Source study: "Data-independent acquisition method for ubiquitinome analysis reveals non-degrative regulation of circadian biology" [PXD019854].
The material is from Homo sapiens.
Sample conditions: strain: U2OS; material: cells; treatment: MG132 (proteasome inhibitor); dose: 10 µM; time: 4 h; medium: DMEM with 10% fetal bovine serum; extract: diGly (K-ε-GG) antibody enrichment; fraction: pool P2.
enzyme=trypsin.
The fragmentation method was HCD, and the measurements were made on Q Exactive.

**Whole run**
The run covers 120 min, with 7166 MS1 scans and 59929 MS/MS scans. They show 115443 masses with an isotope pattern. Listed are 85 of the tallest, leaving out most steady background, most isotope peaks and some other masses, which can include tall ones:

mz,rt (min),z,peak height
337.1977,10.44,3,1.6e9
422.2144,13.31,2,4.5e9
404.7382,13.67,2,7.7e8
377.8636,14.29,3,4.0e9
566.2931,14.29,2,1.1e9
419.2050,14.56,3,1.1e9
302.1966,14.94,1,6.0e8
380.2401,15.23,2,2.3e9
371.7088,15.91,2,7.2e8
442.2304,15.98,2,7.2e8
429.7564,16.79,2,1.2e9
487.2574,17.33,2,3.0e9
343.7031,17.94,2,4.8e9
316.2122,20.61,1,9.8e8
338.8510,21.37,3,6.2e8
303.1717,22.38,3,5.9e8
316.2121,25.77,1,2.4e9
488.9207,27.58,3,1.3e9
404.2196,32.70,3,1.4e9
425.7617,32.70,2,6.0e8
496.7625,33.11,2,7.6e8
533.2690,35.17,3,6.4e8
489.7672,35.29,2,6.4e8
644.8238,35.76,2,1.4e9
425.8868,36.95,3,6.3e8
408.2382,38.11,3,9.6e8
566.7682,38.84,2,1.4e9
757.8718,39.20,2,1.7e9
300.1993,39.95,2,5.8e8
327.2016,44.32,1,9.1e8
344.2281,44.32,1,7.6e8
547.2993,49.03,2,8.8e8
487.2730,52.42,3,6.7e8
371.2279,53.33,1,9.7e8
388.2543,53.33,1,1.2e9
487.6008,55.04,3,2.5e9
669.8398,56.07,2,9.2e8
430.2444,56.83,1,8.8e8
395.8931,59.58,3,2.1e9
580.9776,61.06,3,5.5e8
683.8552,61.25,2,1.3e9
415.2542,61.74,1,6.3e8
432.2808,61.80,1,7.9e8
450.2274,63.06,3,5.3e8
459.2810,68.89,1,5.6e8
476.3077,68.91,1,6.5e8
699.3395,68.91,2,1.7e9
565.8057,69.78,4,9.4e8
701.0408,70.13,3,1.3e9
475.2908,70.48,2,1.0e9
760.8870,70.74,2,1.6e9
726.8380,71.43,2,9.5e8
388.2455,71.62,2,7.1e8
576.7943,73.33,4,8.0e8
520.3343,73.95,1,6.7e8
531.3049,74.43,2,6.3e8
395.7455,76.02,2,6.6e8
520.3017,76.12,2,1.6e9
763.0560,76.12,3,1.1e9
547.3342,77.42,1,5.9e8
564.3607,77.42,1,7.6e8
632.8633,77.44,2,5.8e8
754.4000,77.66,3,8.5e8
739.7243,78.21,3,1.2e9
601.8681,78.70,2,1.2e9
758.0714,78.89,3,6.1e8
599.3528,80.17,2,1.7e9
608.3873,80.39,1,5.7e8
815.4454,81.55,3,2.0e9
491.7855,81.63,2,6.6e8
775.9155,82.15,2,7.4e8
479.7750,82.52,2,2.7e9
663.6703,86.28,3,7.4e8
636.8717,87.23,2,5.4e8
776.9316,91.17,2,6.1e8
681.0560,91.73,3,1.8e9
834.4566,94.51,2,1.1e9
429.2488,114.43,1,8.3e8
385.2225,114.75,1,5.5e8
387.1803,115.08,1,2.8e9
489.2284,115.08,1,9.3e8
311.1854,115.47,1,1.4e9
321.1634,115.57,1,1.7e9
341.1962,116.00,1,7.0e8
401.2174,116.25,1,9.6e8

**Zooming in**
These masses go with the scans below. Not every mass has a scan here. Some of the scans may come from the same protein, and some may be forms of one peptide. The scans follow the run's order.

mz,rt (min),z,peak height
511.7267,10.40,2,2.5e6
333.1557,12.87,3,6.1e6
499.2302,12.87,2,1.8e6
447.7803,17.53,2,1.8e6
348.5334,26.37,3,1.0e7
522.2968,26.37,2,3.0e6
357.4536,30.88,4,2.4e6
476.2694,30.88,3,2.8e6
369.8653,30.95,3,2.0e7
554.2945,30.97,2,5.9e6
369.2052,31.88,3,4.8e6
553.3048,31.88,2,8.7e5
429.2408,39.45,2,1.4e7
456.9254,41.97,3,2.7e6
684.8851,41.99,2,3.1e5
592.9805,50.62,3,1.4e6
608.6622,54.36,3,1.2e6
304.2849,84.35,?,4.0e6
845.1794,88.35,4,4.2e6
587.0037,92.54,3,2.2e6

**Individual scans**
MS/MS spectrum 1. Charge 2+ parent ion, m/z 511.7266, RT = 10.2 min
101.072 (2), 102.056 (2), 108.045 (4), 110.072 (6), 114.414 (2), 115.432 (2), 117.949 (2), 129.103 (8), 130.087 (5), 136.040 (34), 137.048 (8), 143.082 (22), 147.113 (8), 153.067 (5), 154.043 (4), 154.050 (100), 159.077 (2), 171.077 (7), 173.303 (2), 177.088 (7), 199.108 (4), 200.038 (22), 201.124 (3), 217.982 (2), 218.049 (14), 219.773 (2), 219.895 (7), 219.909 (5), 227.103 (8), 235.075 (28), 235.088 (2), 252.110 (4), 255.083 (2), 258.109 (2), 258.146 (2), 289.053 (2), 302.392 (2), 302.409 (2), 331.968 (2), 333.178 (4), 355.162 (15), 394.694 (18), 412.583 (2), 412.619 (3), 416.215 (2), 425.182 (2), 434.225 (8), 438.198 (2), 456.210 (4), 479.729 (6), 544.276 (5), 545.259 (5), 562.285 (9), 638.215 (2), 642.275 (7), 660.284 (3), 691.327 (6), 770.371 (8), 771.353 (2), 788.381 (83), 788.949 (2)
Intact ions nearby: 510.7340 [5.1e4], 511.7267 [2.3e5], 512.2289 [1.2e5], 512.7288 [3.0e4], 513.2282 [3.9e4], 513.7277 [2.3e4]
Peptide: SM[Oxidation]PEQTGEK - 0.98
From: Large ribosomal subunit protein eL30 (RPL30, P62888)
Peak assignments: imm(Q) 101.072, imm(E) 102.056, y1-H2O 129.103, y1-NH3 130.087, y1 147.113, b2-CH4SO 171.077, b2 235.075, y2-H2O 258.146, y3 333.178, int(PEQ) 355.162, y7 2+ 394.694, y4-H2O 416.215, y4 434.225, int(PEQT) 456.210, precursor-CH4SO 2+ 479.729, y5-H2O 544.276, y5-NH3 545.259, y5 562.285, int(PEQTGE) 642.275, y6 691.327, y7-H2O 770.371, y7-NH3 771.353, y7 788.381

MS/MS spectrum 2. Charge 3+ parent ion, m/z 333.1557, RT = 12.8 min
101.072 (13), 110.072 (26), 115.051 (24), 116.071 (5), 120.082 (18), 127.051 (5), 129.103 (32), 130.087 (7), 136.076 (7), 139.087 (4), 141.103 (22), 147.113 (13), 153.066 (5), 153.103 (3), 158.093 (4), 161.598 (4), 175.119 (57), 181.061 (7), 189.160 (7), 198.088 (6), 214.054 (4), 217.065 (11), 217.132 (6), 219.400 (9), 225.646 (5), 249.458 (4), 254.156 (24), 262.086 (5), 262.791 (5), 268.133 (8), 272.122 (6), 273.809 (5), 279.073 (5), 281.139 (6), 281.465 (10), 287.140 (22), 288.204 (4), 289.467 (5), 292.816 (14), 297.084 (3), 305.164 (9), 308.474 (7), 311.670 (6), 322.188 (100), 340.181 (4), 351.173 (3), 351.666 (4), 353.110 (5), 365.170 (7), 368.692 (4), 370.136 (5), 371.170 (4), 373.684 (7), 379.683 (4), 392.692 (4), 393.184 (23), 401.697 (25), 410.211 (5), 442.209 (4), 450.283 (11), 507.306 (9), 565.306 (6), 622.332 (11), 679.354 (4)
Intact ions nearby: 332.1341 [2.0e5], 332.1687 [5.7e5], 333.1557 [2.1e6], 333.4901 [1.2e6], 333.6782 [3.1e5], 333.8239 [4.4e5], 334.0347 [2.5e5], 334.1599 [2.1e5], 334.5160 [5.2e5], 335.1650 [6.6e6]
Peptide: M[Oxidation]NGDK[GG]FR - 0.98
From: Dolichyl-diphosphooligosaccharide--protein glycosyltransferase subunit MAGT1 (MAGT1, Q9H0U3) (or a close relative)
Peak assignments: imm(F) 120.082, y1-NH3 158.093, y2 2+ 161.598, y1 175.119, b2-CH4SO 198.088, b2 262.086, y2-NH3 305.164, y2 322.188, y4 2+ 340.181, y5 2+ 368.692, b4-CH4SO 370.136, y4 679.354

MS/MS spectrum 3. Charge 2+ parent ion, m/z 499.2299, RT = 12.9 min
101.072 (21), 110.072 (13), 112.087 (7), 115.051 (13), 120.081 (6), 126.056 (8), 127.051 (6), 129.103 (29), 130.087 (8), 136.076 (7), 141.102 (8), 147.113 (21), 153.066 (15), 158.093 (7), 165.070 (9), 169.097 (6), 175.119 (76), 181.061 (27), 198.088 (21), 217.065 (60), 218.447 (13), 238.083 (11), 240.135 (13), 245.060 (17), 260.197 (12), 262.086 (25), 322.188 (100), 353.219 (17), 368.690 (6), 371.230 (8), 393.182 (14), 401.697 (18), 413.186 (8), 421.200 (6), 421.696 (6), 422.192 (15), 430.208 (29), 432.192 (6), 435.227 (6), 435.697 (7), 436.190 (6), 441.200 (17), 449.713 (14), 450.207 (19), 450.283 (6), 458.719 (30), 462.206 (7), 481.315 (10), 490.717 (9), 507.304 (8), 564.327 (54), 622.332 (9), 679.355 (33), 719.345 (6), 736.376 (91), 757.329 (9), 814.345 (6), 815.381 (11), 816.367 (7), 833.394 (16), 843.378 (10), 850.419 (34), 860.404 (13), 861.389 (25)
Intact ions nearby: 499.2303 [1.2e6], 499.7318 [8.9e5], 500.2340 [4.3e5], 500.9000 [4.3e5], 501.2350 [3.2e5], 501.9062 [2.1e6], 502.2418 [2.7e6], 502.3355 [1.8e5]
Same neutral mass as scan 2, at another charge and at about the same time. The peaks in common include scan 2's b2, y1, y2, y4 and y5 2+.
Peptide: M[Oxidation]NGDK[GG]FR - 0.99
From: Dolichyl-diphosphooligosaccharide--protein glycosyltransferase subunit MAGT1 (MAGT1, Q9H0U3) (or a close relative)
Peak assignments: imm(R-NH3) 112.087, imm(F) 120.081, y1-NH3 158.093, y1 175.119, b2-CH4SO 198.088, b2-NH3 245.060, b2 262.086, y2 322.188, y5 2+ 368.690, precursor-NH3 2+ 490.717, y3 564.327, y4 679.355, y5-NH3 719.345, y5 736.376, y6-NH3 833.394, y6 850.419

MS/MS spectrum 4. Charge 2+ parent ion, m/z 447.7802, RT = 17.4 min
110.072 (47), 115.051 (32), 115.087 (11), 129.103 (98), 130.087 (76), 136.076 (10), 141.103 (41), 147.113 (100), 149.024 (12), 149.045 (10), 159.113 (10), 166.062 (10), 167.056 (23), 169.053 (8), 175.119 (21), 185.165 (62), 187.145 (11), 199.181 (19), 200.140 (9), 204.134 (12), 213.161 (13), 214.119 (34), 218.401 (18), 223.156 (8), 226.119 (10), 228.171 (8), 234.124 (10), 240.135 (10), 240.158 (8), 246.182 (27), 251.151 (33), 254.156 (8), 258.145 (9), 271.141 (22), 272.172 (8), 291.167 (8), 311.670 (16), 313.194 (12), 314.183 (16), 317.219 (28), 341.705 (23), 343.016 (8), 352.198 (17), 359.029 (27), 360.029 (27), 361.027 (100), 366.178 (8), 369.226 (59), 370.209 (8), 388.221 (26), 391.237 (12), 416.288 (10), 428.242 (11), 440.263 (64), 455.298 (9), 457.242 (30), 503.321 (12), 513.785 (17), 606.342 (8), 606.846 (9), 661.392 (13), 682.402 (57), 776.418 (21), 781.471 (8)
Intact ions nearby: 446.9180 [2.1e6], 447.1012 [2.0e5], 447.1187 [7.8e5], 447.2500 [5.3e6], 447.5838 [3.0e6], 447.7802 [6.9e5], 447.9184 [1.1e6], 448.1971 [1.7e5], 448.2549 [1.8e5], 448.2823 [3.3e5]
Peptide: LVK[GG]APPR - 0.95
From: Dolichyl-diphosphooligosaccharide--protein glycosyltransferase subunit MAGT1 (MAGT1, Q9H0U3)
Peak assignments: y1 175.119, a2 185.165, b2 213.161, y2 272.172, y5 2+ 341.705, y3-NH3 352.198, y3 369.226, y6 2+ 391.237, y4 440.263, b3 455.298, y5 682.402, y6 781.471

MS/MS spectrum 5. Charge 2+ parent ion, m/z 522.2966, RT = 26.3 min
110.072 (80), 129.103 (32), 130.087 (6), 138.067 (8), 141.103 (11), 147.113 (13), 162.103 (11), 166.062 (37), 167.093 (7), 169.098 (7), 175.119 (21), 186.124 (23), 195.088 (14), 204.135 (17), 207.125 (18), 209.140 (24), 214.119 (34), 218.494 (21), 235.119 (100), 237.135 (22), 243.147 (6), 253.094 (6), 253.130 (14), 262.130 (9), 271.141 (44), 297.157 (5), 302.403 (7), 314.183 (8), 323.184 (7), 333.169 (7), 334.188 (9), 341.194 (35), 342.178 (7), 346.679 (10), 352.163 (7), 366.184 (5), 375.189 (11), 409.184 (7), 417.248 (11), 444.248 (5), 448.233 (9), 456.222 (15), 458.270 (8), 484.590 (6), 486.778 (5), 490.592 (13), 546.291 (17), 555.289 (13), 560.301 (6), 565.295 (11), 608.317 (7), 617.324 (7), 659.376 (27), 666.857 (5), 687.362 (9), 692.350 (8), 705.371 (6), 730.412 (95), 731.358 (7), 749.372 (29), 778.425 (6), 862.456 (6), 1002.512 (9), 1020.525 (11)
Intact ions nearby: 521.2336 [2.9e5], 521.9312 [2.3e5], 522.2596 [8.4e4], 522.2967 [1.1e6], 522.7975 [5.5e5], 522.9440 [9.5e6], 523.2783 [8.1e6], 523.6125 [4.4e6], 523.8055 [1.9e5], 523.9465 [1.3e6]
Peptide: AK[GG]ALELER - 0.99
From: Apolipoprotein L6 (APOL6, Q9BWW8)
Peak assignments: y1 175.119, b2-NH3 297.157, b2 314.183, y3 417.248, y7 2+ 486.778, y4 546.291, y5 659.376, y6 730.412

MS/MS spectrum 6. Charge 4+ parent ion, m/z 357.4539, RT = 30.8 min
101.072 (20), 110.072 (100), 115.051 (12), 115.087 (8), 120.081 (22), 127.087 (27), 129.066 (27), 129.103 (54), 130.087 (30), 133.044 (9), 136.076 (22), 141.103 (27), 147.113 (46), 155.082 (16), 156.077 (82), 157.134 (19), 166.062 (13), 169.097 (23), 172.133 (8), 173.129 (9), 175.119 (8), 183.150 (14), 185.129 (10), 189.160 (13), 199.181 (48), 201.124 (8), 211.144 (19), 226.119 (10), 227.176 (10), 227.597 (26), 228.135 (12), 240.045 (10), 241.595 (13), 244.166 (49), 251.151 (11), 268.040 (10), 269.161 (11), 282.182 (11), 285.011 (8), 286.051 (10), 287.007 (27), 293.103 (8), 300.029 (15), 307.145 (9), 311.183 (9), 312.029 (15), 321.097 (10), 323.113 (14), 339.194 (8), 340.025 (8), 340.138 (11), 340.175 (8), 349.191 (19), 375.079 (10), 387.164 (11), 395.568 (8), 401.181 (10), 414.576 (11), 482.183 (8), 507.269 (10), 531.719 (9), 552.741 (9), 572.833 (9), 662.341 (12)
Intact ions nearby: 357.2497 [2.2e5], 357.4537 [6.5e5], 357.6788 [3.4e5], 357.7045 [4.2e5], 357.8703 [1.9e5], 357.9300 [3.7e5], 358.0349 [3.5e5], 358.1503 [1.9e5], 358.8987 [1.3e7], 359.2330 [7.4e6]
Peptide: AGPALLK[GG]HQQLH - 0.60
From: F-box/WD repeat-containing protein 9 (FBXW9, Q5XUX1), if the peptide is right
Peak assignments: a2 101.072, imm(H) 110.072, b2 129.066, y1 156.077, b3 226.119, y2-H2O 251.151, y2 269.161, int(PAL) 282.182, y4-H2O 507.269, y5 662.341

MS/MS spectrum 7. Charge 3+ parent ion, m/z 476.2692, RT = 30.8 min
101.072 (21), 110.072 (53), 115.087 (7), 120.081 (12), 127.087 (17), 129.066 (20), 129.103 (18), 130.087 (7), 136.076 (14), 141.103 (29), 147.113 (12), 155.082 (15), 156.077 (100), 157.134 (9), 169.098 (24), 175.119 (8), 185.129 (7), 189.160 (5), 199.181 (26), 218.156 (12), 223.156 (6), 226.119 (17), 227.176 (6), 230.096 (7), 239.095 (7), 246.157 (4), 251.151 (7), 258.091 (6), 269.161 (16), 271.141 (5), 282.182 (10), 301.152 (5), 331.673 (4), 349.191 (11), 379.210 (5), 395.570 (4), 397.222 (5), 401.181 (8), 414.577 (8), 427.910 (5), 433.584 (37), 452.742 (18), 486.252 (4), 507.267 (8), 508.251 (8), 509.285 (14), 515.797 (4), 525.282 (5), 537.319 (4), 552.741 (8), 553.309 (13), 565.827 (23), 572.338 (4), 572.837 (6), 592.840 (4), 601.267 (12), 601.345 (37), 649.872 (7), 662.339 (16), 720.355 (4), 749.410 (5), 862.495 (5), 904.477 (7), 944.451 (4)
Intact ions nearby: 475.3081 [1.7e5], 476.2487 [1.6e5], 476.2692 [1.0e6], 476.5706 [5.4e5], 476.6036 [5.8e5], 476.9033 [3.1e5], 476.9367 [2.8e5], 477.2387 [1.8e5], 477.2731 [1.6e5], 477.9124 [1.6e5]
Peptide: AGPALLK[GG]HQQLH - 0.99
From: F-box/WD repeat-containing protein 9 (FBXW9, Q5XUX1)
Peak assignments: a2 101.072, imm(H) 110.072, int(GP-CO) 127.087, b2 129.066, int(PA-CO) 141.103, int(GP) 155.082, y1 156.077, int(AL-CO) 157.134, int(PA) 169.098, int(AL) 185.129, int(LL-CO) 199.181, b3 226.119, int(LL) 227.176, y2-H2O 251.151, y2 269.161, int(PAL) 282.182, y5 2+ 331.673, y3-H2O 379.210, y3 397.222, y10 3+ 433.584, y6 2+ 452.742, y4-H2O 507.267, y4-NH3 508.251, y7 2+ 509.285, b9 2+ 515.797, y4 525.282, y8 2+ 565.827, y9 2+ 601.345, y10 2+ 649.872, y5 662.339, y6 904.477

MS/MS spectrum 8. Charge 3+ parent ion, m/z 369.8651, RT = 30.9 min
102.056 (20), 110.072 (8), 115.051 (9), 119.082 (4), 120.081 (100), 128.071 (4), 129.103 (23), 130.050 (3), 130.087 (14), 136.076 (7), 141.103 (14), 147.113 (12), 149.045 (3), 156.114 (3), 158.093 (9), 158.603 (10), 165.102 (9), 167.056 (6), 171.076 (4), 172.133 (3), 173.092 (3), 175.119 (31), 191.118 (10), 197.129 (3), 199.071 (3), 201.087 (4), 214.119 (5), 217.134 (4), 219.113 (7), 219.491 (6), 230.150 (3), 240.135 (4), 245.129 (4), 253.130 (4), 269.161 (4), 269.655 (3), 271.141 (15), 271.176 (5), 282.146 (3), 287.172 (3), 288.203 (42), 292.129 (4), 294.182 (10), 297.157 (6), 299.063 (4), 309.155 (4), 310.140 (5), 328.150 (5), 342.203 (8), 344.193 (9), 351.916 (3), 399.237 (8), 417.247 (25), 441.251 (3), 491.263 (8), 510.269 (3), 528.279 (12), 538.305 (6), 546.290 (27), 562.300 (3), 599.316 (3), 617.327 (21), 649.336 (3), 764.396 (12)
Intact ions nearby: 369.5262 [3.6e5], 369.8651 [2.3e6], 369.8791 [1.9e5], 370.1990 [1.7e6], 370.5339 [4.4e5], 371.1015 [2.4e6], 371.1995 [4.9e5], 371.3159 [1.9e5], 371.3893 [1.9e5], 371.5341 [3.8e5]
Peptide: TK[GG]FAEELR - 0.99
From: Apolipoprotein L6 (APOL6, Q9BWW8)
Peak assignments: imm(E) 102.056, imm(F) 120.081, y1-NH3 158.093, int(AE-CO) 173.092, y1 175.119, int(FA-CO) 191.118, int(AE) 201.087, int(FA) 219.113, y2-NH3 271.176, y2 288.203, b2 344.193, y3-H2O 399.237, y3 417.247, b3 491.263, y4-H2O 528.279, y4 546.290, b4 562.300, y5-H2O 599.316, y5 617.327, y6 764.396

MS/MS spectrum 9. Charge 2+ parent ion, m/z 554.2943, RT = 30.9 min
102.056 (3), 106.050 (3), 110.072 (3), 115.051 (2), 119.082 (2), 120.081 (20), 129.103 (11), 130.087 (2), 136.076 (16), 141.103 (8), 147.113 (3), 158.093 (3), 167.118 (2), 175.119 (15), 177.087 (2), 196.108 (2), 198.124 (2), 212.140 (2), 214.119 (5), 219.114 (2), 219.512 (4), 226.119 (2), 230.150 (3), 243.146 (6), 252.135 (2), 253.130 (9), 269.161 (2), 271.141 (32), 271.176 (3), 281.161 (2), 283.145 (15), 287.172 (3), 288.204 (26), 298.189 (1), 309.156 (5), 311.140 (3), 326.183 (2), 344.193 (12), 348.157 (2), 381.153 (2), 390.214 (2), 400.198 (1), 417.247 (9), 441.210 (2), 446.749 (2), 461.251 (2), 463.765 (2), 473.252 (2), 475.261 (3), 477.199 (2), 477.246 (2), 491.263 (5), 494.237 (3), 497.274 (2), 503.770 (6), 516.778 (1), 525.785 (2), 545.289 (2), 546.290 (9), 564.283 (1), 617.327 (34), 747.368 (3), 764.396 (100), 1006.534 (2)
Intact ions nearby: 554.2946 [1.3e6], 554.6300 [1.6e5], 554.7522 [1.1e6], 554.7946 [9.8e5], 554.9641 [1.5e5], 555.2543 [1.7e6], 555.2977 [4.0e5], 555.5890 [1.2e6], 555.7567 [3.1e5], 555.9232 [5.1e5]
Same neutral mass as scan 8, at another charge and at about the same time. The peaks in common include scan 8's b2, b3, y1, y2, y3, y4, y5 and y6.
Peptide: TK[GG]FAEELR - 0.99
From: Apolipoprotein L6 (APOL6, Q9BWW8)
Peak assignments: imm(E) 102.056, imm(F) 120.081, y1-NH3 158.093, y1 175.119, int(FA) 219.114, y2-NH3 271.176, y2 288.204, b2-H2O 326.183, b2 344.193, int(FAE) 348.157, int(K[GG]F) 390.214, y3 417.247, int(K[GG]FA) 461.251, b3-H2O 473.252, int(FAEE) 477.199, b3 491.263, y7 2+ 503.770, precursor-H2O 2+ 545.289, y4 546.290, y5 617.327, y6-NH3 747.368, y6 764.396, y7 1006.534

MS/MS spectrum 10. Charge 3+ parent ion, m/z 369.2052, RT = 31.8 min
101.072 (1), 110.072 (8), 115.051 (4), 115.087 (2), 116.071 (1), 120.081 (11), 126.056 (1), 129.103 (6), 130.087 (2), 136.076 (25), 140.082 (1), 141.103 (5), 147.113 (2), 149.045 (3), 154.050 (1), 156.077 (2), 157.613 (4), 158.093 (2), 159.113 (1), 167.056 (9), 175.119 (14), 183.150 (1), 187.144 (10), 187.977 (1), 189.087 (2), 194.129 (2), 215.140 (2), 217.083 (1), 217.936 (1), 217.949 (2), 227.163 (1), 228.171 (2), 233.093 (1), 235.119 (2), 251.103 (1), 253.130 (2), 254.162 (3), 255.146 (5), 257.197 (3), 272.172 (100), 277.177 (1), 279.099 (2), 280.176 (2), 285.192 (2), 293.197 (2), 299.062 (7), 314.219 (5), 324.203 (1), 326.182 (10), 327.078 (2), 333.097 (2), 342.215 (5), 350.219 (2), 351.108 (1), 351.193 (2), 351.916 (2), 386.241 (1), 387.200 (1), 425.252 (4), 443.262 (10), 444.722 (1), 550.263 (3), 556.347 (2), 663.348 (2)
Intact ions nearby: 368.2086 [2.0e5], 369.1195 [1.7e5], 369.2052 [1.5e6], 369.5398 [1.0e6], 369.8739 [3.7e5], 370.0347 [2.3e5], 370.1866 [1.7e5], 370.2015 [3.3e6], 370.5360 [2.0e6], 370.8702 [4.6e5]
Peptide: K[GG]VTIYDPR - 0.99
From: F-box/WD repeat-containing protein 9 (FBXW9, Q5XUX1)
Peak assignments: imm(Y) 136.076, y1-NH3 158.093, y1 175.119, int(TI-CO) 187.144, int(TI) 215.140, int(YD-CO) 251.103, y2-H2O 254.162, y2-NH3 255.146, y2 272.172, int(YD) 279.099, a2 314.219, b2-H2O 324.203, b2 342.215, y3 387.200, b3-H2O 425.252, b3 443.262, y4 550.263, b4 556.347, y5 663.348

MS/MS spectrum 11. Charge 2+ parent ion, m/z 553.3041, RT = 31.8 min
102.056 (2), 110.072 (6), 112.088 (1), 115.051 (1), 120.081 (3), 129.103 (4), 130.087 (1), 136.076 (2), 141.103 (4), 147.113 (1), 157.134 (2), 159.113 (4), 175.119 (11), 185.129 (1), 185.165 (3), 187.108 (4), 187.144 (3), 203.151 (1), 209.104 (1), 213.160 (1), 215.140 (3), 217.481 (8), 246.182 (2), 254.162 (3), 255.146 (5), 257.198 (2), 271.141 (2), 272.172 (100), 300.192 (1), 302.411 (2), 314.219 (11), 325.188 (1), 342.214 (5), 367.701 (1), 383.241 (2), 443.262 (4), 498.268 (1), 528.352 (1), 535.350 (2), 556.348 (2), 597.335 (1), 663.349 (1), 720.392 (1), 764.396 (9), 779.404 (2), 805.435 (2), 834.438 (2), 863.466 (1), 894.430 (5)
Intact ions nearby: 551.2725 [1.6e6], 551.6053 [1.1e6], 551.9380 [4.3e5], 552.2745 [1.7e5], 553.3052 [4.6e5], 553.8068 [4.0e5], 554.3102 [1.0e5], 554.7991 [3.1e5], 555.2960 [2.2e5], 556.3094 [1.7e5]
The same neutral mass as scan 10, in a different charge state and at about the same time. Shared peaks include that scan's b2, b3, b4, y1, y2 and y5.
Peptide: K[GG]VTIYDPR - 0.99
From: F-box/WD repeat-containing protein 9 (FBXW9, Q5XUX1)
Peak assignments: imm(R-NH3) 112.088, imm(Y) 136.076, y1 175.119, int(TI-CO) 187.144, int(TI) 215.140, y2-H2O 254.162, y2-NH3 255.146, y2 272.172, a2 314.219, b2-NH3 325.188, b2 342.214, b3 443.262, a4 528.352, b4 556.348, y5 663.349, y6 764.396, b6 834.438, y7 863.466

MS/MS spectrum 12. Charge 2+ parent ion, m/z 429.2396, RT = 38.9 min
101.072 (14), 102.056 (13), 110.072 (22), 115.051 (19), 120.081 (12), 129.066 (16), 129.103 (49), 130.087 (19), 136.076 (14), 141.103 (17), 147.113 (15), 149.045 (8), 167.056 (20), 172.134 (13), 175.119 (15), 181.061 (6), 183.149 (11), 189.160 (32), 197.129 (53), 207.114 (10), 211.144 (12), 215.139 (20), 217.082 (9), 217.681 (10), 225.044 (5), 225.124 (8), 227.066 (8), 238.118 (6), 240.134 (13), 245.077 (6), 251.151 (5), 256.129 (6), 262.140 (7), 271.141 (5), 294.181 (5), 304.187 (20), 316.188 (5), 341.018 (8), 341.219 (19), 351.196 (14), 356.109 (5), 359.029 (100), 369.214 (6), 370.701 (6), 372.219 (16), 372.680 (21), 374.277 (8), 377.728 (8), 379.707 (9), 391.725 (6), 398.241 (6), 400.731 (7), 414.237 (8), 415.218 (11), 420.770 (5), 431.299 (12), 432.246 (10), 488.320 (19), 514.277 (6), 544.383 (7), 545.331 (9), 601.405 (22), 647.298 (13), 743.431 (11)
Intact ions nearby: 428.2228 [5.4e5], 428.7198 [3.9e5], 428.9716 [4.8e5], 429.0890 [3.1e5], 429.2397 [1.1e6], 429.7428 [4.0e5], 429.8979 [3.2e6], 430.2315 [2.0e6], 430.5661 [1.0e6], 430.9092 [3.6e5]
Peptide: unassigned

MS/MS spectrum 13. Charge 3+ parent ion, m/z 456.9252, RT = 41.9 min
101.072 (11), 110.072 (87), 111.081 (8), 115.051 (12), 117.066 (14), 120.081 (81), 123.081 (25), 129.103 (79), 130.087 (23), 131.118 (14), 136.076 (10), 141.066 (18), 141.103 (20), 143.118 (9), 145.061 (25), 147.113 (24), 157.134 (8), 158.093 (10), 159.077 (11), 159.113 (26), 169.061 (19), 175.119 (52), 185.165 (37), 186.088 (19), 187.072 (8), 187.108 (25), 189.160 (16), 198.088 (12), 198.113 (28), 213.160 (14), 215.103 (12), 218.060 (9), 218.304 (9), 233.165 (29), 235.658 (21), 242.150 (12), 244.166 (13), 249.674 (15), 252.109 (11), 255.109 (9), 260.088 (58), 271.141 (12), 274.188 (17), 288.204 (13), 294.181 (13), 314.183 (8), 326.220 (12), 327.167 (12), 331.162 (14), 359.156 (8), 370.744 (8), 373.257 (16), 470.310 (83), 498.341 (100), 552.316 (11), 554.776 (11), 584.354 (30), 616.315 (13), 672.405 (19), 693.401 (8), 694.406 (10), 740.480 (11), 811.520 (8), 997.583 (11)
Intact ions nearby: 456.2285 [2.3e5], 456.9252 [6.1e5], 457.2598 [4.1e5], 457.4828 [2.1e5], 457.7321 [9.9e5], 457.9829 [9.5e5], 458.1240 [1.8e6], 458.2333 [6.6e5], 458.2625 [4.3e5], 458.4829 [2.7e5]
Peptide: SGDVLAK[GG]NPVVR - 0.99
From: Proline-rich protein 5 (PRR5, P85299)
Peak assignments: a2 117.066, b2 145.061, y1-NH3 158.093, y1 175.119, y4 2+ 235.658, b3 260.088, y2 274.188, a4 331.162, b4 359.156, y3 373.257, y4 470.310, y5 584.354

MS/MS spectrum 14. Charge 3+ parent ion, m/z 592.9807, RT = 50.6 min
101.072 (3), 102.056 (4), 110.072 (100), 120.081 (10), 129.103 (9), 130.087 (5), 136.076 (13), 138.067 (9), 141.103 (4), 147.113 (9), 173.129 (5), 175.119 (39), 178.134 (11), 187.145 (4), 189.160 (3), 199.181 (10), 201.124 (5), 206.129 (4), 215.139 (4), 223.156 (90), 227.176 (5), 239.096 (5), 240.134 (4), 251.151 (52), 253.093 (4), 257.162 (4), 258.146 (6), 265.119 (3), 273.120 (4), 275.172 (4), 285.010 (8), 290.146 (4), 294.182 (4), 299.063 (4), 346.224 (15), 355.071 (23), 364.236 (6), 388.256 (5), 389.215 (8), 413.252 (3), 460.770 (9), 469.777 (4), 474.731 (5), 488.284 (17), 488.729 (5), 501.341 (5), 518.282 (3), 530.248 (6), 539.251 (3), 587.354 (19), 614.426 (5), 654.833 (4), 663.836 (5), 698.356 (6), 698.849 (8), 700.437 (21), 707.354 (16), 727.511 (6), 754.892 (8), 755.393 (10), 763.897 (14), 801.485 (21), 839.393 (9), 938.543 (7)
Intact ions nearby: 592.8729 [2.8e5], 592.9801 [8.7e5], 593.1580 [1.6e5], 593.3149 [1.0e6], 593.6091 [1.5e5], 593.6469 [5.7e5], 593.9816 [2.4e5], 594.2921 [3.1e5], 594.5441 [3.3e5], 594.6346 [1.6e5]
Peptide: HIISGSEDHTLVVVDR - 0.99
From: F-box/WD repeat-containing protein 9 (FBXW9, Q5XUX1)
Peak assignments: imm(E) 102.056, imm(H) 110.072, int(IS-CO) 173.129, y1 175.119, int(TL-CO) 187.145, int(II-CO) 199.181, int(IS) 201.124, int(TL) 215.139, a2 223.156, int(II) 227.176, int(ISG-H2O) 240.134, b2 251.151, int(DH) 253.093, int(ISG) 258.146, y2-NH3 273.120, y2 290.146, y5 2+ 294.182, b3-H2O 346.224, b3 364.236, y3 389.215, y8-H2O 2+ 460.770, y8 2+ 469.777, y4 488.284, b9 2+ 488.729, y9-H2O 2+ 518.282, b10-H2O 2+ 530.248, b10 2+ 539.251, y5 587.354, y12-H2O 2+ 654.833, y12 2+ 663.836, y6 700.437, y13 2+ 707.354, y14-H2O 2+ 754.892, y14-H2O 2+ isotope 755.393, y14 2+ 763.897, y7 801.485, b8 839.393, y8 938.543

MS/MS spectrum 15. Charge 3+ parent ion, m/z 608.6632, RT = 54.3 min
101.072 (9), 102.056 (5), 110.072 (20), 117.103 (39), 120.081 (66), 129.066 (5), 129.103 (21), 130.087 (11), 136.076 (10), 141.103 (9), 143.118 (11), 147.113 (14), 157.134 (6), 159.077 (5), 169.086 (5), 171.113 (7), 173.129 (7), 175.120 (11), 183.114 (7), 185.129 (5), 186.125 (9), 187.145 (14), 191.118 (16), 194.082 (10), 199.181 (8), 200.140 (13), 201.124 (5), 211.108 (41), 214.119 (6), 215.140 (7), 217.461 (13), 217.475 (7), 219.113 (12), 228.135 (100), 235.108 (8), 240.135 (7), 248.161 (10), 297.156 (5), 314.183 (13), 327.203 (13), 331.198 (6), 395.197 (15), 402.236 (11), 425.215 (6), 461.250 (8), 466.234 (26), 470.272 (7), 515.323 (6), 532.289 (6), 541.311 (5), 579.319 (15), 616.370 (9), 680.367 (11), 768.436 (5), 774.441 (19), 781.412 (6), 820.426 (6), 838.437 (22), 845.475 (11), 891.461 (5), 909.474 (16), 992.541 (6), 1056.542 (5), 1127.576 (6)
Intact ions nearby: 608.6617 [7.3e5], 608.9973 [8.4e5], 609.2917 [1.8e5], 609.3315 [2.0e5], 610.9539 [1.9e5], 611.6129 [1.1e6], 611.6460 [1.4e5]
Peptide: VQVQK[GG]AFAGTTLAM[Oxidation]TK - 0.99
From: Apolipoprotein L6 (APOL6, Q9BWW8)
Peak assignments: imm(Q) 101.072, imm(F) 120.081, int(AG) 129.066, y1-H2O 129.103, y1-NH3 130.087, y1 147.113, int(LA-CO) 157.134, int(GT) 159.077, int(LA) 185.129, int(TL-CO) 187.145, int(AF-CO) 191.118, a2 200.140, b2-NH3 211.108, int(TL) 215.140, int(AF) 219.113, b2 228.135, y2 248.161, int(K[GG]A) 314.183, b3 327.203, y3-CH4SO 331.198, y3 395.197, y4-CH4SO 402.236, int(K[GG]AF) 461.250, y4 466.234, int(VQK[GG]) 470.272, y5-CH4SO 515.323, int(K[GG]AFA) 532.289, int(VQK[GG]A) 541.311, y5 579.319, y6-CH4SO 616.370, y6 680.367, b6 768.436, y8-CH4SO 774.441, y7 781.412, y8-H2O 820.426, y8 838.437, y9-CH4SO 845.475, y9-H2O 891.461, y9 909.474, y10-CH4SO 992.541, y10 1056.542, y11 1127.576

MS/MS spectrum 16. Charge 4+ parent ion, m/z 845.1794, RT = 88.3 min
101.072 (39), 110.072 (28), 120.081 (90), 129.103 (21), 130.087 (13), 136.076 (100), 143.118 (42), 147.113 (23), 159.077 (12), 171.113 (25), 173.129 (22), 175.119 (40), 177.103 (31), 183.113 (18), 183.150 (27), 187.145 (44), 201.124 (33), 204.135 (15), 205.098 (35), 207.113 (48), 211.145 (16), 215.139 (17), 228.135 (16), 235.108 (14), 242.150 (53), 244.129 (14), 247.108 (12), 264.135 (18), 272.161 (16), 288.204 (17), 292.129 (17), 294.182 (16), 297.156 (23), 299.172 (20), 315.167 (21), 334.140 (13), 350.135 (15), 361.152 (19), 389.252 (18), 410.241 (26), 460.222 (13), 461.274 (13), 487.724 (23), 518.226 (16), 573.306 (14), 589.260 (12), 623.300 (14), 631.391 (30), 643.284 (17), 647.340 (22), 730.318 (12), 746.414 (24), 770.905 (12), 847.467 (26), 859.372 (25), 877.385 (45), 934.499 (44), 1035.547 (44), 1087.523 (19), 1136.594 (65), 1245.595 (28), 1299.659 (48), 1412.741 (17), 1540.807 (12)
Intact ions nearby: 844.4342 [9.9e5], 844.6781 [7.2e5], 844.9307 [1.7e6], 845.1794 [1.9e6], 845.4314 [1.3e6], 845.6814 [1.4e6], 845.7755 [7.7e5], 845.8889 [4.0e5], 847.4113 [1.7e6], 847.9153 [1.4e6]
Peptide: SFDVGHSFPITGIQYSVGALYTTSTDK[GG]TIR picked at isotope +2 - 0.98
From: F-box/WD repeat-containing protein 9 (FBXW9, Q5XUX1)
Peak assignments: imm(Q) 101.072, imm(H) 110.072, imm(F) 120.081, imm(Y) 136.076, int(GI-CO) 143.118, int(TG) 159.077, int(GI) 171.113, y1 175.119, int(PI-CO) 183.150, int(IT-CO) 187.145, a2 207.113, int(PI) 211.145, int(IT) 215.139, int(VGA) 228.135, b2 235.108, int(IQ) 242.150, int(SVG) 244.129, int(QY-CO) 264.135, int(ITG) 272.161, y2 288.204, int(QY) 292.129, int(GIQ) 299.172, int(SVGA) 315.167, b3 350.135, y3 389.252, b9 2+ 487.724, b12 2+ 623.300, y4 631.391, b6 643.284, b7 730.318, y5 746.414, y13 2+ 770.905, y6 847.467, b8-H2O 859.372, b8 877.385, y7 934.499, y8 1035.547, b10 1087.523, y9 1136.594, b12 1245.595, y10 1299.659, y11 1412.741, y13 1540.807

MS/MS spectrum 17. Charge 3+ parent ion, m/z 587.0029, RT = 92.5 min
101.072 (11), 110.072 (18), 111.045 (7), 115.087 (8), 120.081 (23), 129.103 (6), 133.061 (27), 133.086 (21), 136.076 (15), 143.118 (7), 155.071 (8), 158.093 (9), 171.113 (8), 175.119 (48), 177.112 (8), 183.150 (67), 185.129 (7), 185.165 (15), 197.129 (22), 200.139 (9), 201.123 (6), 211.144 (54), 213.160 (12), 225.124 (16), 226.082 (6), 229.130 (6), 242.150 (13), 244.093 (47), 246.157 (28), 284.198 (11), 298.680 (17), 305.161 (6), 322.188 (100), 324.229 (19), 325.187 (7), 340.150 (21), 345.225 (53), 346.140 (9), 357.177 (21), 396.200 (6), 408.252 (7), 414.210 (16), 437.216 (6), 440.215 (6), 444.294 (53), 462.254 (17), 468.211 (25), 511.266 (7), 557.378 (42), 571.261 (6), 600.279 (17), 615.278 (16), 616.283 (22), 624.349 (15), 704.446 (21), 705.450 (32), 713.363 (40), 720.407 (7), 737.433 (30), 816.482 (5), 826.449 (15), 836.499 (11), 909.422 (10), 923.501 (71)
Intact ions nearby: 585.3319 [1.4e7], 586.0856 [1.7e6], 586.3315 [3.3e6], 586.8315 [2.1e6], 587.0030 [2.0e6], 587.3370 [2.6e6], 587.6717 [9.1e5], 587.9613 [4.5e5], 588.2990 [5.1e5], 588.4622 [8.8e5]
Peptide: GK[GG]NPLLVPLLYDFR - 0.99
From: Histone-lysine N-methyltransferase SETDB1 (SETDB1, Q15047)
Peak assignments: imm(F) 120.081, imm(Y) 136.076, y1-NH3 158.093, y1 175.119, y2-NH3 305.161, y2 322.188, int(PLL) 324.229, int(NPL) 325.187, b3-H2O 396.200, b3 414.210, y3 437.216, y7 2+ 462.254, b4 511.266, y4 600.279, b5 624.349, y5 713.363, b6-NH3 720.407, b6 737.433, y6 826.449, b7 836.499, y7 923.501

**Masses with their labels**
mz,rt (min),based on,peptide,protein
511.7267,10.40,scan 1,SM[Oxidation]PEQTGEK,RPL30
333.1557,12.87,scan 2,M[Oxidation]NGDK[GG]FR,MAGT1 (or a close relative)
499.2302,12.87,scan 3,M[Oxidation]NGDK[GG]FR,MAGT1 (or a close relative)
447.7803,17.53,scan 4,LVK[GG]APPR,MAGT1
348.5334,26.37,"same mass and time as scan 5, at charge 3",AK[GG]ALELER,APOL6
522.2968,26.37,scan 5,AK[GG]ALELER,APOL6
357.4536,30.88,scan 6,AGPALLK[GG]HQQLH (uncertain),"FBXW9, if the peptide is right"
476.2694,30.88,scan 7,AGPALLK[GG]HQQLH,FBXW9
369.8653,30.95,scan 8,TK[GG]FAEELR,APOL6
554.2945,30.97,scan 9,TK[GG]FAEELR,APOL6
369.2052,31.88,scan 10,K[GG]VTIYDPR,FBXW9
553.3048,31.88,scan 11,K[GG]VTIYDPR,FBXW9
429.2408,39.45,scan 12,unassigned,-
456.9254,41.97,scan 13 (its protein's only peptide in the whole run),SGDVLAK[GG]NPVVR,PRR5 (rests on one peptide)
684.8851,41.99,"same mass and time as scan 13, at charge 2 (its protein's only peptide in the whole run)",SGDVLAK[GG]NPVVR,PRR5 (rests on one peptide)
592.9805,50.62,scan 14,HIISGSEDHTLVVVDR,FBXW9
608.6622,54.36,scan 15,VQVQK[GG]AFAGTTLAM[Oxidation]TK,APOL6
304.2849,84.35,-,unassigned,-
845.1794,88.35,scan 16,SFDVGHSFPITGIQYSVGALYTTSTDK[GG]TIR picked at isotope +2,FBXW9
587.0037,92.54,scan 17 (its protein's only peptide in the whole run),GK[GG]NPLLVPLLYDFR,SETDB1 (rests on one peptide)

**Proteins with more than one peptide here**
- Scans 2, 3 and 4: 2 peptides of Dolichyl-diphosphooligosaccharide--protein glycosyltransferase subunit MAGT1 (MAGT1, Q9H0U3). These scans cover residues 56-62 and 64-70 of its 335 residues. 1 of the peptides could also come from a close relative.
- Scans 5, 8, 9 and 15: 3 peptides of Apolipoprotein L6 (APOL6, Q9BWW8). These scans cover residues 216-231 and 265-280 of its 343 residues.
- Scans 7, 10, 11, 14 and 16: 4 peptides of F-box/WD repeat-containing protein 9 (FBXW9, Q5XUX1). These scans cover residues 287-306, 319-334 and 383-412 of its 458 residues. Scan 6 may belong here too.